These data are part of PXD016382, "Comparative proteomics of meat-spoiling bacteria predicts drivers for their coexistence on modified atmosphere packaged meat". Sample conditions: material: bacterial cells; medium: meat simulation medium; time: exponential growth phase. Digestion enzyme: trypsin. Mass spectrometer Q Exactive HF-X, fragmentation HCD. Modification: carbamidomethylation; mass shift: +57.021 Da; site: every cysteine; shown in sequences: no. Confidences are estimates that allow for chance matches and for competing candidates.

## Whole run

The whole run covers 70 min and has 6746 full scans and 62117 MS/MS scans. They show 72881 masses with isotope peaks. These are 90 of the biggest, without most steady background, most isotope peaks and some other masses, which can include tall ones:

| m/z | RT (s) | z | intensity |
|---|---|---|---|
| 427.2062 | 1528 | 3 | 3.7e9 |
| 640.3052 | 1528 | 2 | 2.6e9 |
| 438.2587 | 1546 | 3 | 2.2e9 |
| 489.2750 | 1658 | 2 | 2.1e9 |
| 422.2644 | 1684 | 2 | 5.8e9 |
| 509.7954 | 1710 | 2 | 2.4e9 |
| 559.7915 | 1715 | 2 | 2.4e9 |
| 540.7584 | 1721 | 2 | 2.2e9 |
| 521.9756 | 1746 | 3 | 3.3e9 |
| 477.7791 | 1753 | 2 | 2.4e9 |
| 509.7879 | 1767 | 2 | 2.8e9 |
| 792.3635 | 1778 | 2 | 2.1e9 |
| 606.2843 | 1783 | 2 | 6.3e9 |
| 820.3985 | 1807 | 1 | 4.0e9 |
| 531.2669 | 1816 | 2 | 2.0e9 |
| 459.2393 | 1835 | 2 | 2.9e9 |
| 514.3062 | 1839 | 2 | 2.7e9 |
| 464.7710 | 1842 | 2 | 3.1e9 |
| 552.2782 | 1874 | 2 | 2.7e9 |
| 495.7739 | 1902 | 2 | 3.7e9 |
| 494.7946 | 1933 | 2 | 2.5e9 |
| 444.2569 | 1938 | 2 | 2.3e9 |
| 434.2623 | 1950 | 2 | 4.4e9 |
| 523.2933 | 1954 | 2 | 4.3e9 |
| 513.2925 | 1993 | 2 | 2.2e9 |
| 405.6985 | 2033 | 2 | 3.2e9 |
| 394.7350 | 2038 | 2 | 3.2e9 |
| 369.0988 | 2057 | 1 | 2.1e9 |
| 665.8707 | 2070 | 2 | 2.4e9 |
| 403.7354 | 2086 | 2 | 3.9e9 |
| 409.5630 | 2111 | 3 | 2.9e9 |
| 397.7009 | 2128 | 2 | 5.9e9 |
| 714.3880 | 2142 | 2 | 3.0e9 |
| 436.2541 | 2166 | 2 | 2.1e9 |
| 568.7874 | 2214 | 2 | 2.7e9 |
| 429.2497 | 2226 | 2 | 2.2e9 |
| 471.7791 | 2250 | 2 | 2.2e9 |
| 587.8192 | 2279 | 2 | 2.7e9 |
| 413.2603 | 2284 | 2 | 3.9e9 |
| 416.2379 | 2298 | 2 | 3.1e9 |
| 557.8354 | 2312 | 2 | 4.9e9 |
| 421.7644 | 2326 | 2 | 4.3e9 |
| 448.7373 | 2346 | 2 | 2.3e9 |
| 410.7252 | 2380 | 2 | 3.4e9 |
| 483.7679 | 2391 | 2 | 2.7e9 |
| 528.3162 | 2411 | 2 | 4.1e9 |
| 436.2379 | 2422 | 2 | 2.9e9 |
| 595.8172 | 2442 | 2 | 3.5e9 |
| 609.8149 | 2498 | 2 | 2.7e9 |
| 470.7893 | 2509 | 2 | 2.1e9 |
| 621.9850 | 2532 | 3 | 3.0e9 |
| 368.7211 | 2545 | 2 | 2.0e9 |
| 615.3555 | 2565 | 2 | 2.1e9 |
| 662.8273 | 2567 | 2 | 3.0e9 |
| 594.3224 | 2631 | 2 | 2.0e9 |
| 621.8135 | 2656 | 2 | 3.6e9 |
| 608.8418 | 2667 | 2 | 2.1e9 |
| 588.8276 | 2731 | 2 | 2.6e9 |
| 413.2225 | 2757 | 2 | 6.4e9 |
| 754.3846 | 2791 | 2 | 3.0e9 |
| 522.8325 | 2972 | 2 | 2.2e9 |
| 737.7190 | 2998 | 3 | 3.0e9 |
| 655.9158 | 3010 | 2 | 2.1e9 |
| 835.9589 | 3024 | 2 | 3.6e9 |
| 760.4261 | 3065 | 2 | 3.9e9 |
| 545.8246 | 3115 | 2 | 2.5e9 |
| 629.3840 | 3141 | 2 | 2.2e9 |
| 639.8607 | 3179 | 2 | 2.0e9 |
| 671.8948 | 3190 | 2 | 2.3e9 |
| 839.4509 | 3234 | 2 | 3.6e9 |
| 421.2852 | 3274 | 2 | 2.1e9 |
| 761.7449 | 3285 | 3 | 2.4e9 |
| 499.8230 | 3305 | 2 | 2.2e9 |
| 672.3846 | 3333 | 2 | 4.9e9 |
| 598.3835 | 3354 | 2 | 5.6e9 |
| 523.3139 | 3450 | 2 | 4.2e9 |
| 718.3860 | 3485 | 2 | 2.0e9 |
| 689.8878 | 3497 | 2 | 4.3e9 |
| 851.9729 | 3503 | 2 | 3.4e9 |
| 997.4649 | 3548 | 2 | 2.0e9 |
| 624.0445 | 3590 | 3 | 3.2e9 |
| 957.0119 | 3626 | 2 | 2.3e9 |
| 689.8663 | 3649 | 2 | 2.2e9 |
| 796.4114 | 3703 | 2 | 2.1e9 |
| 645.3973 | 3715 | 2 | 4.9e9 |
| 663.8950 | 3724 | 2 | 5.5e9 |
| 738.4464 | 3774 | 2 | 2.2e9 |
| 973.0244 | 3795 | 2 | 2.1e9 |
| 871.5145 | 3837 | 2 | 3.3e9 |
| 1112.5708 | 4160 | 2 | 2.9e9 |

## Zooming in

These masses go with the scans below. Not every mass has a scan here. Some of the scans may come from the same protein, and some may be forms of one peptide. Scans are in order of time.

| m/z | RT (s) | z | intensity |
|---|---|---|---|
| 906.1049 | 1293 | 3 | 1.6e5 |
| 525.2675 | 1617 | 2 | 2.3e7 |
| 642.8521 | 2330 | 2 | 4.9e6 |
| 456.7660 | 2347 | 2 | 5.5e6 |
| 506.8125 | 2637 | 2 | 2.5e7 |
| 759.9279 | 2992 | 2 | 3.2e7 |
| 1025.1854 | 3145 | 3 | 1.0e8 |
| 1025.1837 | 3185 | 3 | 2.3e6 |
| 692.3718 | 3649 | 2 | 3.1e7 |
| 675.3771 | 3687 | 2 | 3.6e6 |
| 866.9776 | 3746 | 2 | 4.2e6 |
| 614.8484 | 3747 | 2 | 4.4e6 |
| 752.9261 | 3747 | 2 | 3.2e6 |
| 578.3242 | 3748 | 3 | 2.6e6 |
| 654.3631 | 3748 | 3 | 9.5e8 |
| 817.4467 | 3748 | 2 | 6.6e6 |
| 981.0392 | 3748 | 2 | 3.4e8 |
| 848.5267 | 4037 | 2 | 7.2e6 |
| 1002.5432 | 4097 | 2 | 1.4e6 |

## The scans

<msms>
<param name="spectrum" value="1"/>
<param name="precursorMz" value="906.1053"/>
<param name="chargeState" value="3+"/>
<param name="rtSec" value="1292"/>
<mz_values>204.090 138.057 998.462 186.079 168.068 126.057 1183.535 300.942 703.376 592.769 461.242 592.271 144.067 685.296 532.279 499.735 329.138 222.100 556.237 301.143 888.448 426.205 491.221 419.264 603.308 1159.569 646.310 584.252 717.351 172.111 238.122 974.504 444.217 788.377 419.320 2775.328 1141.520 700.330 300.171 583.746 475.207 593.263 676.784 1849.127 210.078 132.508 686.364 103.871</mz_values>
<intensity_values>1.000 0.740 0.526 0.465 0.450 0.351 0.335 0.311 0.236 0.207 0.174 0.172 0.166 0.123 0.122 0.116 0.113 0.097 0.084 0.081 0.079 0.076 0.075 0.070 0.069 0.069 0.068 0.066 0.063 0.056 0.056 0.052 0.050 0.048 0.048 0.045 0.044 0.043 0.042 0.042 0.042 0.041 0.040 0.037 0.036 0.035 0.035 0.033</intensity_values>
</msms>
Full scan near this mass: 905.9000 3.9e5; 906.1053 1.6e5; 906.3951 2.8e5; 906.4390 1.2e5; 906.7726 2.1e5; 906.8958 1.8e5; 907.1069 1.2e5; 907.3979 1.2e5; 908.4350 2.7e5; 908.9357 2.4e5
Peak identities: none
First choice: none found

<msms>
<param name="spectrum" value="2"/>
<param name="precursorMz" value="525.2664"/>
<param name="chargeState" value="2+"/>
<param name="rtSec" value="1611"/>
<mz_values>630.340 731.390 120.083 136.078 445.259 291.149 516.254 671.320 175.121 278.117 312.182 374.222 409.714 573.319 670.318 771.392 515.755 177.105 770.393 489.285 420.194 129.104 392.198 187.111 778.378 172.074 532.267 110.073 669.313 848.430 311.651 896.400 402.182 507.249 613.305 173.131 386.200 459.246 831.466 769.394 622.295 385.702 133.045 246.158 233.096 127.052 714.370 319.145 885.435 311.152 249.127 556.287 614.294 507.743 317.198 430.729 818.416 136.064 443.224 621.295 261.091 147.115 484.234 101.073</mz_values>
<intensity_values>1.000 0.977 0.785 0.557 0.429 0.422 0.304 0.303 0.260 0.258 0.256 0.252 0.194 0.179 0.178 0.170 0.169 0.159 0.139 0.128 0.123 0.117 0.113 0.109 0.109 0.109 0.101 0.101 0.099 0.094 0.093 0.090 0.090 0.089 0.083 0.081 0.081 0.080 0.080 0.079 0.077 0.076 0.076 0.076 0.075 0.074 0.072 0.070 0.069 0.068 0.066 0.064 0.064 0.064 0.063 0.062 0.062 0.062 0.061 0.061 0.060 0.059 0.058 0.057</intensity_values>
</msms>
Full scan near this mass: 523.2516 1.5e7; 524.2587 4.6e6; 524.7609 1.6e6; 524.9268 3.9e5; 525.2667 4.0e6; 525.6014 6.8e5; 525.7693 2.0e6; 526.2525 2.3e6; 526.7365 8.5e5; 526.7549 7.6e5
Peak identities: 101.073 imm Q, 120.083 imm F, 172.074 b3, 175.121 y1, 246.158 y2, 249.127 internal FT, 291.149 a4, 317.198 y3, 319.145 b4, 374.222 y4, 392.198 a5, 402.182 b5-H2O, 420.194 b5, 430.729 y9-H2O++, 445.259 y5, 556.287 y6-NH3, 573.319 y6, 630.340 y7, 714.370 y8-NH3, 731.390 y8
First choice: GGGFTGQAGAAR [very high, 99%]
Protein: Small ribosomal subunit protein uS9 (rpsI, A0A2R7ZUI6)

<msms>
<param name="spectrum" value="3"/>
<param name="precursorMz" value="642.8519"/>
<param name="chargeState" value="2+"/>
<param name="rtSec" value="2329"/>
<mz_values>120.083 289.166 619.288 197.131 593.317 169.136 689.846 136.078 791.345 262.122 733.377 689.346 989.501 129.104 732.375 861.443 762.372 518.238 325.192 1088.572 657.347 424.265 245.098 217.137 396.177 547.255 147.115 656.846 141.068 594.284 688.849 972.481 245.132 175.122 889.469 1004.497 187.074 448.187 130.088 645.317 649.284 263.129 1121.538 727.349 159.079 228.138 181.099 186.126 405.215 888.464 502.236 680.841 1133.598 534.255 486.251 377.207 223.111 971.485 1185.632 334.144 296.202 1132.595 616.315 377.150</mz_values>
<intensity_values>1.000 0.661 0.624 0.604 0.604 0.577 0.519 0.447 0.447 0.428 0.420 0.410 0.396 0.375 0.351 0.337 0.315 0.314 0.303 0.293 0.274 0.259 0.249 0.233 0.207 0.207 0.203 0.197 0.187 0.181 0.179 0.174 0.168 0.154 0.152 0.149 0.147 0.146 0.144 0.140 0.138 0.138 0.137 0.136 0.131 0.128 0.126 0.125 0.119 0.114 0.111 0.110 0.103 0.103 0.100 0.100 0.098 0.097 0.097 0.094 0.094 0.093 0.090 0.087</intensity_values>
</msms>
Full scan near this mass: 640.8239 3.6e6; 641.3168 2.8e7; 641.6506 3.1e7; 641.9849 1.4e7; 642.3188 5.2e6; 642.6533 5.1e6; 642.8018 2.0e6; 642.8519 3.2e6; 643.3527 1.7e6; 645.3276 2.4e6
Peak identities: 129.104 y1-H2O, 130.088 y1-NH3, 147.115 y1, 169.136 a2, 197.131 b2, 296.202 b3, 325.192 internal PVQ, 405.215 y4, 424.265 b4, 486.251 y9-H2O++, 534.255 y5, 593.317 y11++, 649.284 y6, 762.372 y7, 861.443 y8, 971.485 y9-H2O, 972.481 y9-NH3, 989.501 y9, 1088.572 y10, 1185.632 y11
First choice: VPVQVLDESGNK [very high, 99%]
Protein: YbbR-like family protein (CKN69_00070, A0A7Z8D209)
Probable co-eluting peptide: ADFNVPM[Oxidation]KDGVITNDNR, 3+, precursor 641.32. Ions: 175.122 y1, 187.074 b2, 289.166 y2, 334.144 b3, 448.187 b4, 518.238 y4, 547.255 b5, 619.288 y5, 732.375 y6, 791.345 b7, 888.464 y8

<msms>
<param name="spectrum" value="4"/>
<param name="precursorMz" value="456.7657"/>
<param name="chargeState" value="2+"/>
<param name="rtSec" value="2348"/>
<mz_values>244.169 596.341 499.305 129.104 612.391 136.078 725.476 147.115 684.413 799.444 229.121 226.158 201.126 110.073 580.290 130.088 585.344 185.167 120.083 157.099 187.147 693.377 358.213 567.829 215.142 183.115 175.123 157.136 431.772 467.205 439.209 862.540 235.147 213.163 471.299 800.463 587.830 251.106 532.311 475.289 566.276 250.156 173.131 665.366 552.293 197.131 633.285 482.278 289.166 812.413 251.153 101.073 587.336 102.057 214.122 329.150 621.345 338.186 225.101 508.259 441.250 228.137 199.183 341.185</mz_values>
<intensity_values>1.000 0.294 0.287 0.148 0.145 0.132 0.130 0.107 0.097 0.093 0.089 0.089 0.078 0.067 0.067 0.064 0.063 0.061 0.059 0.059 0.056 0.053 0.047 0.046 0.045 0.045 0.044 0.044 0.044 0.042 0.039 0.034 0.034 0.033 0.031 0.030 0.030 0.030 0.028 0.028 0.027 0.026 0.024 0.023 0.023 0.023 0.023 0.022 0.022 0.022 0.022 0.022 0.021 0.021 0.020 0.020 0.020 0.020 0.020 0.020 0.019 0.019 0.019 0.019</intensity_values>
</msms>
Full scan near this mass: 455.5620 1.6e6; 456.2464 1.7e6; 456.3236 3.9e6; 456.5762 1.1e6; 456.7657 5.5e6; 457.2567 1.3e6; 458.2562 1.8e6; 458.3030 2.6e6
Peak identities: 129.104 y1-H2O, 130.088 y1-NH3, 147.115 y1, 201.126 a2, 226.158 y2-H2O, 229.121 b2, 244.169 y2, 329.150 internal DVN, 341.185 y3-NH3, 358.213 y3, 441.250 internal VNIN, 471.299 y4, 585.344 y5, 684.413 y6, 799.444 y7
First choice: LDVNINPK [very high, 99%]
Protein: YbbR-like family protein (CKN69_00070, A0A7Z8D209)

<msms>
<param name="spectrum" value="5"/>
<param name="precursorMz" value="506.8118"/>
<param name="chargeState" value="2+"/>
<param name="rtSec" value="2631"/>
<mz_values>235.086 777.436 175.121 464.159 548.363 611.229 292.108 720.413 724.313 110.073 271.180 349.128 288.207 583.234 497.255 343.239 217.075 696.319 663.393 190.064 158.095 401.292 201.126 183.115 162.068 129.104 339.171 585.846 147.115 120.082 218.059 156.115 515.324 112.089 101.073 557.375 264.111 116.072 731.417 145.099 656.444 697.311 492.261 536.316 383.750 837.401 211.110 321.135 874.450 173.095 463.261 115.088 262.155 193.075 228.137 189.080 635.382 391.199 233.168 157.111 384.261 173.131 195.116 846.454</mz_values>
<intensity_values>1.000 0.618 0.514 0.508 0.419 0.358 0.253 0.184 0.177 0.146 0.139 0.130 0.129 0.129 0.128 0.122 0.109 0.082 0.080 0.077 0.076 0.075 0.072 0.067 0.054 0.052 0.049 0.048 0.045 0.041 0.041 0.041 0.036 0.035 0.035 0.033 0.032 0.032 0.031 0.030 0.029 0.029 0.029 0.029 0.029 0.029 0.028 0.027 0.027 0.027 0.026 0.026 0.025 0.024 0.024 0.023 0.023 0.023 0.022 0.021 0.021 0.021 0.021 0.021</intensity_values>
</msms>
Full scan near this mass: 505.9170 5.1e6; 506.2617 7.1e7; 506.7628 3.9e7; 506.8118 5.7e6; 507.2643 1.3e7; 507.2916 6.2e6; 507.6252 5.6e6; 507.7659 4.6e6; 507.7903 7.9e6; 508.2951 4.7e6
Peak identities: 147.115 y1, 201.126 a2, 211.110 b2-H2O, 339.171 b3-H2O, 343.239 y3, 383.750 y7-H2O++, 557.375 y5, 656.444 y6
First choice: EVQVTIPVK [high, 90%]
Protein: YbbR-like family protein (CKN69_00070, A0A7Z8D209)

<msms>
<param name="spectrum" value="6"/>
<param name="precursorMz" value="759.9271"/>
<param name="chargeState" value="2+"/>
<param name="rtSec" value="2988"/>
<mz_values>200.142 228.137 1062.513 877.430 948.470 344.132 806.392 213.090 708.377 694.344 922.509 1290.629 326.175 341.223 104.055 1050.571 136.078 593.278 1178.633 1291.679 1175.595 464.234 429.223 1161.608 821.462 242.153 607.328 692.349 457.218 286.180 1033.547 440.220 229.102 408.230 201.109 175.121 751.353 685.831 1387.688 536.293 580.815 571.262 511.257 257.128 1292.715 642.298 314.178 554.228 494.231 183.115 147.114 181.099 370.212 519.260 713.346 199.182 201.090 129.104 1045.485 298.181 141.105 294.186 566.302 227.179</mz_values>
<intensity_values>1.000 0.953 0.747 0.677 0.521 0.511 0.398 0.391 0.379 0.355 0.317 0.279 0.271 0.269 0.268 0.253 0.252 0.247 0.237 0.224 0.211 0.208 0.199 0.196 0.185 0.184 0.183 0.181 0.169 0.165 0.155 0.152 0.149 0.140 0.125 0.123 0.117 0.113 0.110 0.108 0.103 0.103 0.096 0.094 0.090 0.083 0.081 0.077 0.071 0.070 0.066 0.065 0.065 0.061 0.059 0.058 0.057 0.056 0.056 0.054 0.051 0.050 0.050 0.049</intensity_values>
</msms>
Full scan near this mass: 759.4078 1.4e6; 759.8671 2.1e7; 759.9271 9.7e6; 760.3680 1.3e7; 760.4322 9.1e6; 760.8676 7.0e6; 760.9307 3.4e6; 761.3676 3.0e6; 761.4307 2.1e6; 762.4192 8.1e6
Peak identities: 129.104 y1-H2O, 147.114 y1, 200.142 a2, 228.137 b2, 286.180 internal ITA, 294.186 y2, 341.223 b3, 370.212 internal IQQ, 408.230 y3, 519.260 y4-NH3, 536.293 y4, 580.815 y10-H2O++, 607.328 y5, 708.377 y6, 821.462 y7, 922.509 y8, 1033.547 y9-NH3, 1050.571 y9, 1161.608 y10-NH3, 1178.633 y10
First choice: NIIQQTITAQNFK [very high, 99%]
Protein: YbbR-like family protein (CKN69_00070, A0A7Z8D209)
Probable co-eluting peptide: MPDLNAANVESAMR, 2+, precursor 759.87. Ions: 175.121 y1, 229.102 b2, 344.132 b3, 457.218 b4, 464.234 y4, 571.262 b5, 593.278 y5, 642.298 b6, 692.349 y6, 806.392 y7, 877.430 y8, 948.470 y9, 1062.513 y10, 1175.595 y11, 1290.629 y12, 1387.688 y13

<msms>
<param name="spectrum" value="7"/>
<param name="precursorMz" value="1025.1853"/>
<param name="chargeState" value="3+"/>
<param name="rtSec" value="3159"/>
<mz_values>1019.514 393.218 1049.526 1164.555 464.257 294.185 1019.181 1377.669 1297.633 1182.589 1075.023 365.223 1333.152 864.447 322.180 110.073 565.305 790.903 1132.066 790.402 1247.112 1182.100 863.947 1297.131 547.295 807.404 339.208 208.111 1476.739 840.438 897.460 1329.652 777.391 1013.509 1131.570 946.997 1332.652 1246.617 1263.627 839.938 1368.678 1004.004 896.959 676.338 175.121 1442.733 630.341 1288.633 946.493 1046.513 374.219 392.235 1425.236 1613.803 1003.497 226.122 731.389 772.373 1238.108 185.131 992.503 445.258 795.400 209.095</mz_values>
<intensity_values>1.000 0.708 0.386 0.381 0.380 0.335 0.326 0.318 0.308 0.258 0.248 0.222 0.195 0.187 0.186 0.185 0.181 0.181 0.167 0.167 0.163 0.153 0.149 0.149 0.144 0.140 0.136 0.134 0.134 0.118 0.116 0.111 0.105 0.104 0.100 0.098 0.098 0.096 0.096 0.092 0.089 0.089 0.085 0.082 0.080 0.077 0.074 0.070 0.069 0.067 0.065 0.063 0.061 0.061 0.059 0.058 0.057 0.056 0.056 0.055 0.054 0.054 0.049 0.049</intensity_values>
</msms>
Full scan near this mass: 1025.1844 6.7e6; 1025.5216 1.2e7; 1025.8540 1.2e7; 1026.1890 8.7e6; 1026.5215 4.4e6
Compared with scan 2, the neutral mass is about 2024.02 Da heavier. Shared peaks include scan 2's y1, y4, y5, y7 and y8.
Peak identities: 110.073 imm H, 175.121 y1, 185.131 internal LA, 208.111 b2-H2O, 209.095 b2-NH3, 226.122 b2, 322.180 b3-NH3, 339.208 b3, 374.219 y4, 392.235 b4-H2O, 393.218 b4-NH3, 445.258 y5, 464.257 b5-NH3, 565.305 b6-NH3, 630.341 y7, 731.389 y8, 790.402 b15-H2O++, 790.903 b15-H2O++ M+1, 795.400 b8-NH3, 807.404 y17++, 839.938 b16-H2O++, 840.438 b16-H2O++ M+1, 863.947 y18++, 864.447 y18++ M+1, 896.959 b17-H2O++, 897.460 b17-NH3++, 946.493 b18-H2O++, 946.997 b18-H2O++ M+1, 992.503 y11, 1004.004 b19-H2O++, 1019.181 prec-H2O+++, 1019.514 prec-NH3+++, 1046.513 y21++, 1049.526 y12, 1075.023 y22++, 1131.570 y23++, 1132.066 y23++ M+1, 1164.555 y13, 1182.100 y24++, 1238.108 y25-NH3++, 1246.617 y25++, 1247.112 y25++ M+1, 1263.627 y14, 1288.633 y26-NH3++, 1297.131 y26++, 1297.633 y26++ M+1, 1329.652 b13-H2O, 1332.652 y27++, 1333.152 y27++ M+1, 1377.669 y15, 1442.733 b14-H2O, 1476.739 y16, 1613.803 y17
First choice: QPLAATETLGSYDIHVNVN[Deamidated]GGGFTGQAGAAR [very high, 99%]
Protein: Small ribosomal subunit protein uS9 (rpsI, A0A2R7ZUI6)

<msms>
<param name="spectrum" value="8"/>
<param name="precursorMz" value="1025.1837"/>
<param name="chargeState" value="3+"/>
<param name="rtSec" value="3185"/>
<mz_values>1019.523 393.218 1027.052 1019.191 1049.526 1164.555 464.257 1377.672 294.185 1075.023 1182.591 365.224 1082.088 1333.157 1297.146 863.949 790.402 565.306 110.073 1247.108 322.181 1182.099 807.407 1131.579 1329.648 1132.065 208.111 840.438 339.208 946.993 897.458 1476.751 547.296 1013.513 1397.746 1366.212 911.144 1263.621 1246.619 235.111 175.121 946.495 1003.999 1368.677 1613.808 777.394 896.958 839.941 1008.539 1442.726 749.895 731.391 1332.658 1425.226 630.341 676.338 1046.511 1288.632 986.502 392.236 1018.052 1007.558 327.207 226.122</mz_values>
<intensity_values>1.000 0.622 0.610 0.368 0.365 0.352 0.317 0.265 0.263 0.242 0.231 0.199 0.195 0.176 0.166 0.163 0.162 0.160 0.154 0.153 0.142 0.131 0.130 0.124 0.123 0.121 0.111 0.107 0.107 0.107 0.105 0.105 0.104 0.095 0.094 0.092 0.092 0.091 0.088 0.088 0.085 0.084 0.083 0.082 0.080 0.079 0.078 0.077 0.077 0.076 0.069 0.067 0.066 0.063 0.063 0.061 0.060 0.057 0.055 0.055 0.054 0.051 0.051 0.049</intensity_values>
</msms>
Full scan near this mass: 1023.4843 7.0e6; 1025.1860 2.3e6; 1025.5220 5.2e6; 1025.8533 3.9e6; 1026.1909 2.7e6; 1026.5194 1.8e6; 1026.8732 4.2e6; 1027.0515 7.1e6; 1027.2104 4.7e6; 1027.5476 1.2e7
The same precursor as scan 7 and at about the same time. Shared peaks include scan 7's y17++, y18++, y21++, y22++, y24++, y25++, y26++ and y27++.
Peak identities: 110.073 imm H, 175.121 y1, 208.111 b2-H2O, 226.122 b2, 322.181 b3-NH3, 339.208 b3, 392.236 b4-H2O, 393.218 b4-NH3, 464.257 b5-NH3, 565.306 b6-NH3, 630.341 y7, 731.391 y8, 790.402 b15-H2O++, 807.407 y17++, 839.941 b16-H2O++, 840.438 b16-NH3++, 863.949 y18++, 896.958 b17-H2O++, 897.458 b17-NH3++, 946.495 b18-H2O++, 946.993 b18-NH3++, 1019.191 prec-H2O+++, 1019.523 prec-H2O+++ M+1, 1046.511 y21++, 1049.526 y12, 1075.023 y22++, 1164.555 y13, 1182.099 y24++, 1182.591 y24++ M+1, 1246.619 y25++, 1263.621 y14, 1288.632 y26-NH3++, 1297.146 y26++, 1329.648 b13-H2O, 1332.658 y27++, 1333.157 y27++ M+1, 1377.672 y15, 1442.726 b14-H2O, 1476.751 y16, 1613.808 y17
First choice: QPLAATETLGSYDIHVNVN[Deamidated]GGGFTGQAGAAR [high, 90%]
Protein: Small ribosomal subunit protein uS9 (rpsI, A0A2R7ZUI6)

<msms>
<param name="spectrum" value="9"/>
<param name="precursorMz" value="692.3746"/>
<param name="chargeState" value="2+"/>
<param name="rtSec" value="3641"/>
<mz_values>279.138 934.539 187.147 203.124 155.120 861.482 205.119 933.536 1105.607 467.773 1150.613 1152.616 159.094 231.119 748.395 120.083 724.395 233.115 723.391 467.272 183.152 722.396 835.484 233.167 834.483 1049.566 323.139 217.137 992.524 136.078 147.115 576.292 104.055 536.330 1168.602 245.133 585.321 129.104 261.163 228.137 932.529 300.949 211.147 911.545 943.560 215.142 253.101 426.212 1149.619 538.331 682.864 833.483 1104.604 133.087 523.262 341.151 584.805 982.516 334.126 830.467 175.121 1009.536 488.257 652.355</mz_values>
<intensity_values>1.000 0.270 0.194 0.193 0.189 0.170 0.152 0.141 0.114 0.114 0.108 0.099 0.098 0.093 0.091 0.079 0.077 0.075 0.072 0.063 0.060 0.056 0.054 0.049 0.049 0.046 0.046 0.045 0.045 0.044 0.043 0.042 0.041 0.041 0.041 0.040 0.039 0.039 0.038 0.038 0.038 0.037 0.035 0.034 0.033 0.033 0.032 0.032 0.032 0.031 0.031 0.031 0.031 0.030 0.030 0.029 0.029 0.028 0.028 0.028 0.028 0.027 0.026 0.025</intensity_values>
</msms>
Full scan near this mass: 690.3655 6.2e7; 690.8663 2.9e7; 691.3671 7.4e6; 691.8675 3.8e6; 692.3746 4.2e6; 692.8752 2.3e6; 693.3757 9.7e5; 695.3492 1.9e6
Peak identities: 120.083 imm F, 136.078 imm Y, 279.138 y2, 426.212 y3, 523.262 y4, 748.395 b6, 833.483 a7, 861.482 b7, 1105.607 b9
First choice: KDIVEYIPFPY [low, 60%]
Protein: Small ribosomal subunit protein uS9 (rpsI, A0A2R7ZUI6), if the peptide is right

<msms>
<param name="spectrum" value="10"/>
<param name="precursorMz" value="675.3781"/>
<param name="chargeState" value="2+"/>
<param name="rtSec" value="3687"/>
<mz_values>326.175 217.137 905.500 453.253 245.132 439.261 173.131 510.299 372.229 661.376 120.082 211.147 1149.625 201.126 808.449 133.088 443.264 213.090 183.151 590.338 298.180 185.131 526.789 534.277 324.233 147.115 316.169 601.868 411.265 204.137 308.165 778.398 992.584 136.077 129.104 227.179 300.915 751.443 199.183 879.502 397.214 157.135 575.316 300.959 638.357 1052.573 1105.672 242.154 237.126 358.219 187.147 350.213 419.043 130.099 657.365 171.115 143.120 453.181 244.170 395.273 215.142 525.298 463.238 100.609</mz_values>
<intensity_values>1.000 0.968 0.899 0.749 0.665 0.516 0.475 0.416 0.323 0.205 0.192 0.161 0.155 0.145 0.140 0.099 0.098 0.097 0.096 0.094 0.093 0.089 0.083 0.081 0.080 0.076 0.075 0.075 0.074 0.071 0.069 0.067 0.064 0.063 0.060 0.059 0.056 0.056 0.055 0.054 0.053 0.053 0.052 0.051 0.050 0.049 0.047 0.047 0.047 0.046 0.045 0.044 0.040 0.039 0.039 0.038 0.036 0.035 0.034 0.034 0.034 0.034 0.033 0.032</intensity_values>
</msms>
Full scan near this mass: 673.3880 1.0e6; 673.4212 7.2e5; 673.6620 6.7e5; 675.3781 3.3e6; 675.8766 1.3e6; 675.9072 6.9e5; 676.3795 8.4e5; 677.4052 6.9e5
Peak identities: 120.082 imm F, 129.104 y1-H2O, 147.115 y1, 173.131 a2, 201.126 b2, 298.180 b3, 316.169 internal PFA, 372.229 y4, 443.264 y5, 453.253 y9++, 463.238 internal FPFA, 526.789 y10++, 534.277 internal PFAFA, 575.316 y11++, 590.338 y6, 661.376 y7, 808.449 y8, 905.500 y9, 1052.573 y10, 1149.625 y11
First choice: SIPFPFAFAPGAK [very high, 99%]
Protein: Heptaprenyl diphosphate synthase (CKN69_03460, A0A2R7ZU33)
Probable co-eluting peptide: FPLLQLAYTVGK, 2+, precursor 675.40. Ions: 204.137 y2, 245.132 b2, 358.219 b3, 638.357 y6, 751.443 y7, 879.502 y8, 1105.672 y10

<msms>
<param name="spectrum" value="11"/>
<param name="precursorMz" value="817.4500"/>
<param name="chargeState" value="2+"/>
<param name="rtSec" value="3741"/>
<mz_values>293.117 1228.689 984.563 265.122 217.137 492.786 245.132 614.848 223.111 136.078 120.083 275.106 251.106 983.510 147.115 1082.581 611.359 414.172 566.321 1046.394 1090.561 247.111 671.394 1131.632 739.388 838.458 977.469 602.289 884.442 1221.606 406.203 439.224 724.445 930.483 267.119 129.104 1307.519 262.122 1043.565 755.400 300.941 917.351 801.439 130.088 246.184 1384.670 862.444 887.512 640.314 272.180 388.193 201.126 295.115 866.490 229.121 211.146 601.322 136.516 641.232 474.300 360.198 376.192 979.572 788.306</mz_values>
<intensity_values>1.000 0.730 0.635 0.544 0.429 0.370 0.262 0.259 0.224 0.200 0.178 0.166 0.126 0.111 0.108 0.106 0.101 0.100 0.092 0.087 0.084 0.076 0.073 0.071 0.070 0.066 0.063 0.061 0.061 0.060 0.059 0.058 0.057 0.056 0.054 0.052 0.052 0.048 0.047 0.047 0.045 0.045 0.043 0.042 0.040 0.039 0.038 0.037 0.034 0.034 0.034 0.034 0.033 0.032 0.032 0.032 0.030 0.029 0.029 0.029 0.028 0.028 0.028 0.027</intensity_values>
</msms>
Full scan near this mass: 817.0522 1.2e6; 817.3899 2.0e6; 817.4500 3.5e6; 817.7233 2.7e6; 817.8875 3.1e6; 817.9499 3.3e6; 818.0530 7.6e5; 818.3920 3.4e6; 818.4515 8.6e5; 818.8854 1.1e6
Peak identities: 120.083 imm F, 129.104 y1-H2O, 130.088 y1-NH3, 136.078 imm Y, 147.115 y1, 201.126 internal EV-CO, 211.146 internal IP, 217.137 internal PF-CO, 229.121 internal EV, 245.132 internal PF, 246.184 y2, 265.122 a2, 275.106 b2-H2O, 293.117 b2, 388.193 b3-H2O, 406.203 b3, 474.300 y4, 492.786 y8++, 566.321 y9++, 611.359 y5, 614.848 y10++, 640.314 internal PYLHE, 671.394 y11++, 724.445 y6, 739.388 internal PYLHEV, 755.400 internal PFPYLH, 887.512 y7, 984.563 y8, 1131.632 y9, 1228.689 y10
First choice: EYIPFPYLHEVVK [very high, 99%]
Protein: Small ribosomal subunit protein uS9 (rpsI, A0A2R7ZUI6)

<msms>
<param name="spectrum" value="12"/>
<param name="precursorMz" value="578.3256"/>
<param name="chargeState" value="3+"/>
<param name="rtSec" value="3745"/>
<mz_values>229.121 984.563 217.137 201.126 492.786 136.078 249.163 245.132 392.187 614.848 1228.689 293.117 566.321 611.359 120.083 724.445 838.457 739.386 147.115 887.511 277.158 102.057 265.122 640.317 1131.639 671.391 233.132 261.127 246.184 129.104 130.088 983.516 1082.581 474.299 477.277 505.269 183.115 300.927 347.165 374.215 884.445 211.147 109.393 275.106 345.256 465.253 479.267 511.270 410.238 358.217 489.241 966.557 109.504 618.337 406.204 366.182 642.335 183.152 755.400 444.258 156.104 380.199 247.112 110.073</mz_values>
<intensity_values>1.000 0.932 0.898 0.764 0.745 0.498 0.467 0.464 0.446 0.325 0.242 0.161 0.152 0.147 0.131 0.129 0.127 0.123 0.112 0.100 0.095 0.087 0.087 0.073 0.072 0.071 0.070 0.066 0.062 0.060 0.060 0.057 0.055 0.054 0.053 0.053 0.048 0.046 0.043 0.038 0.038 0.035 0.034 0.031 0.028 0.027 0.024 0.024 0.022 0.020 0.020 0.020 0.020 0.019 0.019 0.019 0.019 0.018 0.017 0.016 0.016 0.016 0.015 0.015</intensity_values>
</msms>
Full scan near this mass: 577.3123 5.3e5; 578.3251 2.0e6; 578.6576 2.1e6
Relative to scan 11, this peptide measures about 99.07 Da heavier. The two peak together, so the shorter may have broken off the longer in the ion source. The peaks in common include scan 11's y7, y8, y8++, y9, y9++, y10, y10++ and y11++. Shifted by that mass: that scan's b2 to 392.187 (b3 here), b3 to 505.269 (b4 here).
Peak identities: 102.057 imm E, 110.073 imm H, 120.083 imm F, 129.104 y1-H2O, 130.088 y1-NH3, 136.078 imm Y, 147.115 y1, 183.152 internal IP-CO, 201.126 a2, 211.147 internal IP, 217.137 internal PF-CO, 229.121 b2, 233.132 internal PY-CO, 245.132 internal PF, 246.184 y2, 249.163 internal YI-CO, 261.127 internal PY, 265.122 internal EY-CO, 275.106 internal EY-H2O, 277.158 internal YI, 293.117 internal EY, 345.256 y3, 358.217 internal IPF, 366.182 internal HEV, 374.215 internal YIP, 380.199 internal LHE, 392.187 b3, 406.204 internal EYI, 444.258 y7++, 465.253 internal HEVV, 474.299 y4, 477.277 a4, 479.267 internal LHEV, 492.786 y8++, 505.269 b4, 511.270 internal PYLH, 566.321 y9++, 611.359 y5, 614.848 y10++, 618.337 internal PFPYL, 640.317 internal PYLHE, 671.391 y11++, 724.445 y6, 739.386 internal PYLHEV, 755.400 internal PFPYLH, 887.511 y7, 966.557 y8-H2O, 984.563 y8, 1131.639 y9, 1228.689 y10
First choice: VEYIPFPYLHEVVK [very high, 99%]
Protein: Small ribosomal subunit protein uS9 (rpsI, A0A2R7ZUI6)

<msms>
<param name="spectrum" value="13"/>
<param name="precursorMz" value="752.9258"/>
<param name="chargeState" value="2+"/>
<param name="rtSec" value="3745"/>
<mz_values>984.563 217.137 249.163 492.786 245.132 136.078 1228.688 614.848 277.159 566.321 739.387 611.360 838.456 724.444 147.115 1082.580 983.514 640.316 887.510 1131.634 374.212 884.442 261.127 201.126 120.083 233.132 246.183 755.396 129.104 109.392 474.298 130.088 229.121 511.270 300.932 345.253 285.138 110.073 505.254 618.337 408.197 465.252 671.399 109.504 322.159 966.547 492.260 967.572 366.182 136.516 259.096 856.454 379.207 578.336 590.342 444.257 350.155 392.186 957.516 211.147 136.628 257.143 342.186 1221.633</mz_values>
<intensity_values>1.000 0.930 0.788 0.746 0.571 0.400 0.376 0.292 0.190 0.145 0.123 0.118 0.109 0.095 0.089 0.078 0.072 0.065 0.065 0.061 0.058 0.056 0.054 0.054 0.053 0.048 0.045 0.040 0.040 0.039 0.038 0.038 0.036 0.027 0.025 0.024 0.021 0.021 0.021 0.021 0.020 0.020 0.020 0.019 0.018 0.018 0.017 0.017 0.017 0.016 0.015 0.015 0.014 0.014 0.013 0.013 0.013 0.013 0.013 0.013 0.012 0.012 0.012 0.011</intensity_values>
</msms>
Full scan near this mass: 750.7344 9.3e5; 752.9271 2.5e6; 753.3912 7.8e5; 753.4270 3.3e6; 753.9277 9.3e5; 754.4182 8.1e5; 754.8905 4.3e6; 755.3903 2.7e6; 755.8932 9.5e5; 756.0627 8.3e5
Against scan 11, the neutral mass is about 129.05 Da lighter. The two peak together, so the shorter may have broken off the longer in the ion source. The peaks in common include scan 11's y6, y7, y8, y8++, y9, y9++, y10 and y10++. Shifted by that mass: that scan's b3 to 277.159 (b2 here).
Peak identities: 110.073 imm H, 120.083 imm F, 129.104 y1-H2O, 130.088 y1-NH3, 136.078 imm Y, 147.115 y1, 201.126 internal EV-CO, 211.147 internal IP, 217.137 internal PF-CO, 229.121 internal EV, 233.132 internal PY-CO, 245.132 internal PF, 246.183 y2, 249.163 a2, 261.127 internal PY, 277.159 b2, 342.186 internal PFP, 345.253 y3, 366.182 internal HEV, 374.212 b3, 408.197 internal FPY, 444.257 y7++, 465.252 internal HEVV, 474.298 y4, 492.786 y8++, 505.254 internal PFPY, 511.270 internal PYLH, 566.321 y9++, 590.342 a5, 611.360 y5, 614.848 y10++, 618.337 b5, 640.316 internal PYLHE, 724.444 y6, 739.387 internal PYLHEV, 755.396 internal PFPYLH, 887.510 y7, 966.547 y8-H2O, 984.563 y8, 1131.634 y9, 1228.688 y10
First choice: YIPFPYLHEVVK [very high, 99%]
Protein: Small ribosomal subunit protein uS9 (rpsI, A0A2R7ZUI6)

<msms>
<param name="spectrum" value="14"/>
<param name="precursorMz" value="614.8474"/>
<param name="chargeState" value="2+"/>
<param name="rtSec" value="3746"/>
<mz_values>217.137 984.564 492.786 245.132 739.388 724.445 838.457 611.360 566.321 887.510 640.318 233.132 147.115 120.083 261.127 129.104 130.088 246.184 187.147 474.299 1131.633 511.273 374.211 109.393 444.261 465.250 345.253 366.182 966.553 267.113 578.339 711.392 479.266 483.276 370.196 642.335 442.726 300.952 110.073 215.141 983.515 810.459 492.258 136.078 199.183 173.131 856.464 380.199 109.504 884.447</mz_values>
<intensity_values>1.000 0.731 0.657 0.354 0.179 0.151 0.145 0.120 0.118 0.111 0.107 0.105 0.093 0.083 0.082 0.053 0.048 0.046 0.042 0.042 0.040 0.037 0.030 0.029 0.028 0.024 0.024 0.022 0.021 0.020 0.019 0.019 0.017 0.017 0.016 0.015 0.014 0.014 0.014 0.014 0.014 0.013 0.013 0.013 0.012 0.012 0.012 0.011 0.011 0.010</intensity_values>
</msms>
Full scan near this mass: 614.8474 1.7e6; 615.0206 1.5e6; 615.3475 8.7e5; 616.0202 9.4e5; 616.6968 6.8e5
Compared with scan 13, the neutral mass is about 276.16 Da lighter. The two peak together, so the shorter may have broken off the longer in the ion source. The peaks in common include scan 13's y5, y6, y7, y7++, y8, y8++, y9 and y9++.
Peak identities: 110.073 imm H, 120.083 imm F, 129.104 y1-H2O, 130.088 y1-NH3, 136.078 imm Y, 147.115 y1, 217.137 a2, 233.132 internal PY-CO, 245.132 b2, 246.184 y2, 261.127 internal PY, 267.113 internal HE, 345.253 y3, 366.182 internal HEV, 374.211 internal PYL, 380.199 internal LHE, 442.726 b7++, 444.261 y7++, 465.250 internal HEVV, 474.299 y4, 479.266 internal LHEV, 492.258 b8++, 492.786 y8++, 511.273 internal PYLH, 566.321 y9++, 611.360 y5, 640.318 internal PYLHE, 724.445 y6, 739.388 internal PYLHEV, 884.447 b7, 887.510 y7, 966.553 y8-H2O, 983.515 b8, 984.564 y8, 1131.633 y9
First choice: PFPYLHEVVK [very high, 99%]
Protein: Small ribosomal subunit protein uS9 (rpsI, A0A2R7ZUI6)

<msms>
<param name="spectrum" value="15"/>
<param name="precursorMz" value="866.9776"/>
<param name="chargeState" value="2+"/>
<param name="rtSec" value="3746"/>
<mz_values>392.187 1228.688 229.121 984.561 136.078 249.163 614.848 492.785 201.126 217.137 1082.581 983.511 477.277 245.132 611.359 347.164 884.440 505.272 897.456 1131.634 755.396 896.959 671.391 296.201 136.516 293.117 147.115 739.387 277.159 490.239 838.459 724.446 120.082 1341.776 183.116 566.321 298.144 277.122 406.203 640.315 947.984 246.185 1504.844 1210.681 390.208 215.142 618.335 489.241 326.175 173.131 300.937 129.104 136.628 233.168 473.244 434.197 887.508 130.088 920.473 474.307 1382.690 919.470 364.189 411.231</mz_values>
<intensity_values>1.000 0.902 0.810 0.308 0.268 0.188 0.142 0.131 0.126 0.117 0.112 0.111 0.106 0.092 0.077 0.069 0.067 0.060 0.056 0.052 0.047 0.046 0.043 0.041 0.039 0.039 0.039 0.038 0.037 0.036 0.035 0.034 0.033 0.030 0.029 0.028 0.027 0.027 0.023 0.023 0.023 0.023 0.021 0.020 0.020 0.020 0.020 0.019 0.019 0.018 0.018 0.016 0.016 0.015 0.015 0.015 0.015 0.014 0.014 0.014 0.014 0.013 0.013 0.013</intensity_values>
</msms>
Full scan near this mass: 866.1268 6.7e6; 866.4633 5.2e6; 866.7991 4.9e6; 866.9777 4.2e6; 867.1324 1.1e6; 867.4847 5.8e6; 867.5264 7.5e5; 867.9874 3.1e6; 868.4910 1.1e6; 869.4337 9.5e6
Same neutral mass as scan 12, at another charge and at about the same time. The peaks in common include scan 12's y7, y8, y8++, y9, y9++, y10, y10++ and y11++.
Peak identities: 120.082 imm F, 129.104 y1-H2O, 130.088 y1-NH3, 136.078 imm Y, 147.115 y1, 201.126 a2, 217.137 internal PF-CO, 229.121 b2, 245.132 internal PF, 246.185 y2, 249.163 internal YI-CO, 277.159 internal YI, 293.117 internal EY, 364.189 a3, 392.187 b3, 406.203 internal EYI, 477.277 a4, 492.785 y8++, 505.272 b4, 566.321 y9++, 611.359 y5, 614.848 y10++, 618.335 internal PFPYL, 640.315 internal PYLHE, 671.391 y11++, 724.446 y6, 739.387 internal PYLHEV, 755.396 internal PFPYLH, 887.508 y7, 984.561 y8, 1131.634 y9, 1210.681 y10-H2O, 1228.688 y10, 1341.776 y11, 1504.844 y12
First choice: VEYIPFPYLHEVVK [very high, 99%]
Protein: Small ribosomal subunit protein uS9 (rpsI, A0A2R7ZUI6)

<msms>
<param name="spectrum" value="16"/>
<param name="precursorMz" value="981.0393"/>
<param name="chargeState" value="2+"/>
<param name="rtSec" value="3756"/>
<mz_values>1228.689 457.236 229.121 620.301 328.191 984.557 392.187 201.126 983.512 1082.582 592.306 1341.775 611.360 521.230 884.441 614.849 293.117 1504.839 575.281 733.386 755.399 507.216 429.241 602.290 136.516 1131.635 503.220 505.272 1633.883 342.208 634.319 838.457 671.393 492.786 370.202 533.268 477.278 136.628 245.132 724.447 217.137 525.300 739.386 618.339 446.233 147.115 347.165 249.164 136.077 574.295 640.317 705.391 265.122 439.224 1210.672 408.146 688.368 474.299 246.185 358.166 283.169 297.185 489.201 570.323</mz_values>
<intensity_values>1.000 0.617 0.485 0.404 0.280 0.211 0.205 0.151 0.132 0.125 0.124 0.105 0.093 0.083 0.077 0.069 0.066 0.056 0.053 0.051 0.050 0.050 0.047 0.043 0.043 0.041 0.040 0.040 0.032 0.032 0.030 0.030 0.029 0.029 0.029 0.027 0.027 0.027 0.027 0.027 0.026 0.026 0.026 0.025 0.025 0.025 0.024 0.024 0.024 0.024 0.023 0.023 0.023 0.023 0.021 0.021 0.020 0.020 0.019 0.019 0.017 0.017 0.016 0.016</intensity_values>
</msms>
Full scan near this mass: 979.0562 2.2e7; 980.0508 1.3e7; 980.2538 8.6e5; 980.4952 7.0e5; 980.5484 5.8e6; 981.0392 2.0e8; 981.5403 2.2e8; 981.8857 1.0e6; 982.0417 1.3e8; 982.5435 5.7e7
Relative to scan 12, this peptide measures about 228.11 Da heavier. The two peak together, so the shorter may have broken off the longer in the ion source. Shared peaks include that scan's y5, y6, y8, y8++, y9, y10, y10++ and y11++. Shifted by that mass: scan 12's b2 to 457.236 (b4 here), b3 to 620.301 (b5 here), b4 to 733.386 (b6 here).
Peak identities: 136.077 imm Y, 147.115 y1, 201.126 a2, 217.137 internal PF-CO, 229.121 b2, 245.132 internal PF, 246.185 y2, 265.122 internal EY-CO, 293.117 internal EY, 328.191 b3, 342.208 internal IVE, 392.187 internal VEY, 429.241 a4, 439.224 b4-H2O, 457.236 b4, 474.299 y4, 492.786 y8++, 505.272 internal IVEY, 592.306 a5, 602.290 b5-H2O, 611.360 y5, 614.849 y10++, 618.339 internal PFPYL, 620.301 b5, 640.317 internal PYLHE, 671.393 y11++, 705.391 a6, 724.447 y6, 733.386 b6, 739.386 internal PYLHEV, 755.399 internal PFPYLH, 984.557 y8, 1131.635 y9, 1210.672 y10-H2O, 1228.689 y10, 1341.775 y11, 1504.839 y12, 1633.883 y13
First choice: DIVEYIPFPYLHEVVK [very high, 99%]
Protein: Small ribosomal subunit protein uS9 (rpsI, A0A2R7ZUI6)

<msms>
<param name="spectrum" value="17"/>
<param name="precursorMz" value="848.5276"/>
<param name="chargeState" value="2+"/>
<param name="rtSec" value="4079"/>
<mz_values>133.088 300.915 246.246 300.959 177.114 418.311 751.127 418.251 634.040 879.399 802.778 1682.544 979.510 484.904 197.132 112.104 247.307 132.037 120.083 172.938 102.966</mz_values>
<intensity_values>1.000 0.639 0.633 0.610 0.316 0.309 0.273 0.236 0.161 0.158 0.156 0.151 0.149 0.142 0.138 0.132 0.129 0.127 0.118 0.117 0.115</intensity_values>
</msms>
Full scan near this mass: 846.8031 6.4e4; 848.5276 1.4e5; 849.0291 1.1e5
Peak identities: none
First choice: none found

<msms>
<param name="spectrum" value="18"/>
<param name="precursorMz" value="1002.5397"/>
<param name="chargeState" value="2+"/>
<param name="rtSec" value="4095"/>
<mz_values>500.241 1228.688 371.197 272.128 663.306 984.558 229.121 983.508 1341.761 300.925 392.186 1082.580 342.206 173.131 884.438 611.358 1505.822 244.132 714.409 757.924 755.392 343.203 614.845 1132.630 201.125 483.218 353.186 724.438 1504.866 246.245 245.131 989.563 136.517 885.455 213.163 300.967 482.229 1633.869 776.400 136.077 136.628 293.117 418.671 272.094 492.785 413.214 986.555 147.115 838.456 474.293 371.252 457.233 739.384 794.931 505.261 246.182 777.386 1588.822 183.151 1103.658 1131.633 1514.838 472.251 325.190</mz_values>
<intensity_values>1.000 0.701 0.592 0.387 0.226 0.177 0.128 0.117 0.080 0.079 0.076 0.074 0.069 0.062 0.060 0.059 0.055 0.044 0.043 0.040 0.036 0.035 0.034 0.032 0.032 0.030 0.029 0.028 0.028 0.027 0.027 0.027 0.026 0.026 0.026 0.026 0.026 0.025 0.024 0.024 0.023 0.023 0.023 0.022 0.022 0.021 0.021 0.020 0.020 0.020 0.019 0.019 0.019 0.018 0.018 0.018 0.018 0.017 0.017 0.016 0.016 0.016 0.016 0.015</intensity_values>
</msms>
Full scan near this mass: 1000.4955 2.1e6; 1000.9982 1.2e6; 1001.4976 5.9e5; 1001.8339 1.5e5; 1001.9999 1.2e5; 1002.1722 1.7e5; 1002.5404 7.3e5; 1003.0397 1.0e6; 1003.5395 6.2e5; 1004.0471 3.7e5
Against scan 16, this peptide measures about 43.00 Da heavier. The peaks in common include scan 16's y6, y8, y8++, y9, y10, y10++, y11 and y13. Shifted by that mass: that scan's b2 to 272.128, b3 to 371.197, b4 to 500.241, b5 to 663.306, b6 to 776.400.
Peak identities: 136.077 imm Y, 147.115 y1, 201.125 internal VE-CO, 213.163 internal IV, 229.121 internal VE, 244.132 a2, 245.131 internal PF, 246.182 y2, 272.128 b2, 293.117 internal EY, 342.206 internal IVE, 343.203 a3, 353.186 b3-H2O, 371.197 b3, 392.186 internal VEY, 474.293 y4, 482.229 b4-H2O, 492.785 y8++, 500.241 b4, 611.358 y5, 614.845 y10++, 663.306 b5, 724.438 y6, 739.384 internal PYLHEV, 755.392 internal PFPYLH, 776.400 b6, 984.558 y8, 1131.633 y9, 1228.688 y10, 1341.761 y11, 1633.869 y13
First choice: [Carbamyl]-DIVEYIPFPYLHEVVK [high, 85%]
Protein: Small ribosomal subunit protein uS9 (rpsI, A0A2R7ZUI6)

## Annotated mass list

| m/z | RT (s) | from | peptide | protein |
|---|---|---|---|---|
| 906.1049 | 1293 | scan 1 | not assigned | - |
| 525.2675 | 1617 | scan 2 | GGGFTGQAGAAR | rpsI |
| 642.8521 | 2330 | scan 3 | VPVQVLDESGNK | YbbR-like family protein (A0A7Z8D209) |
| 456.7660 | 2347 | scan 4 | LDVNINPK | YbbR-like family protein (A0A7Z8D209) |
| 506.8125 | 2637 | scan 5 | EVQVTIPVK | YbbR-like family protein (A0A7Z8D209) |
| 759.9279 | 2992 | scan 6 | NIIQQTITAQNFK | YbbR-like family protein (A0A7Z8D209) |
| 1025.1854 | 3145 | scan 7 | QPLAATETLGSYDIHVNVN[Deamidated]GGGFTGQAGAAR | rpsI |
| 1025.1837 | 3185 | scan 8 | QPLAATETLGSYDIHVNVN[Deamidated]GGGFTGQAGAAR | rpsI |
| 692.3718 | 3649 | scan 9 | KDIVEYIPFPY (uncertain) | rpsI, if the peptide is right |
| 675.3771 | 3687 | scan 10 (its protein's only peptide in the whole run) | SIPFPFAFAPGAK | Heptaprenyl diphosphate synthase (A0A2R7ZU33) (rests on one peptide) |
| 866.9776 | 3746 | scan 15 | VEYIPFPYLHEVVK | rpsI |
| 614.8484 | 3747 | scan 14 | PFPYLHEVVK | rpsI |
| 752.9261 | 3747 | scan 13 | YIPFPYLHEVVK | rpsI |
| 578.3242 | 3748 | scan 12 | VEYIPFPYLHEVVK | rpsI |
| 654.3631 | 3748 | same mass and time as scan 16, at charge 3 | DIVEYIPFPYLHEVVK | rpsI |
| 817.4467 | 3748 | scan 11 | EYIPFPYLHEVVK | rpsI |
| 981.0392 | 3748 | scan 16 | DIVEYIPFPYLHEVVK | rpsI |
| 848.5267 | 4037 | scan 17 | not assigned | - |
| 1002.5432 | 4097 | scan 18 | [Carbamyl]-DIVEYIPFPYLHEVVK | rpsI |

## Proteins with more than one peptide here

- Scans 2, 7, 8, 11, 12, 13, 14, 15, 16 and 18: 7 peptides of Small ribosomal subunit protein uS9 (rpsI, A0A2R7ZUI6). These scans cover residues 34-80 of its 130 residues. Scan 9 may belong here too.
- Scans 3, 4, 5 and 6: 4 peptides of YbbR-like family protein (CKN69_00070, A0A7Z8D209). These scans cover residues 84-96 and 204-232 of its 377 residues.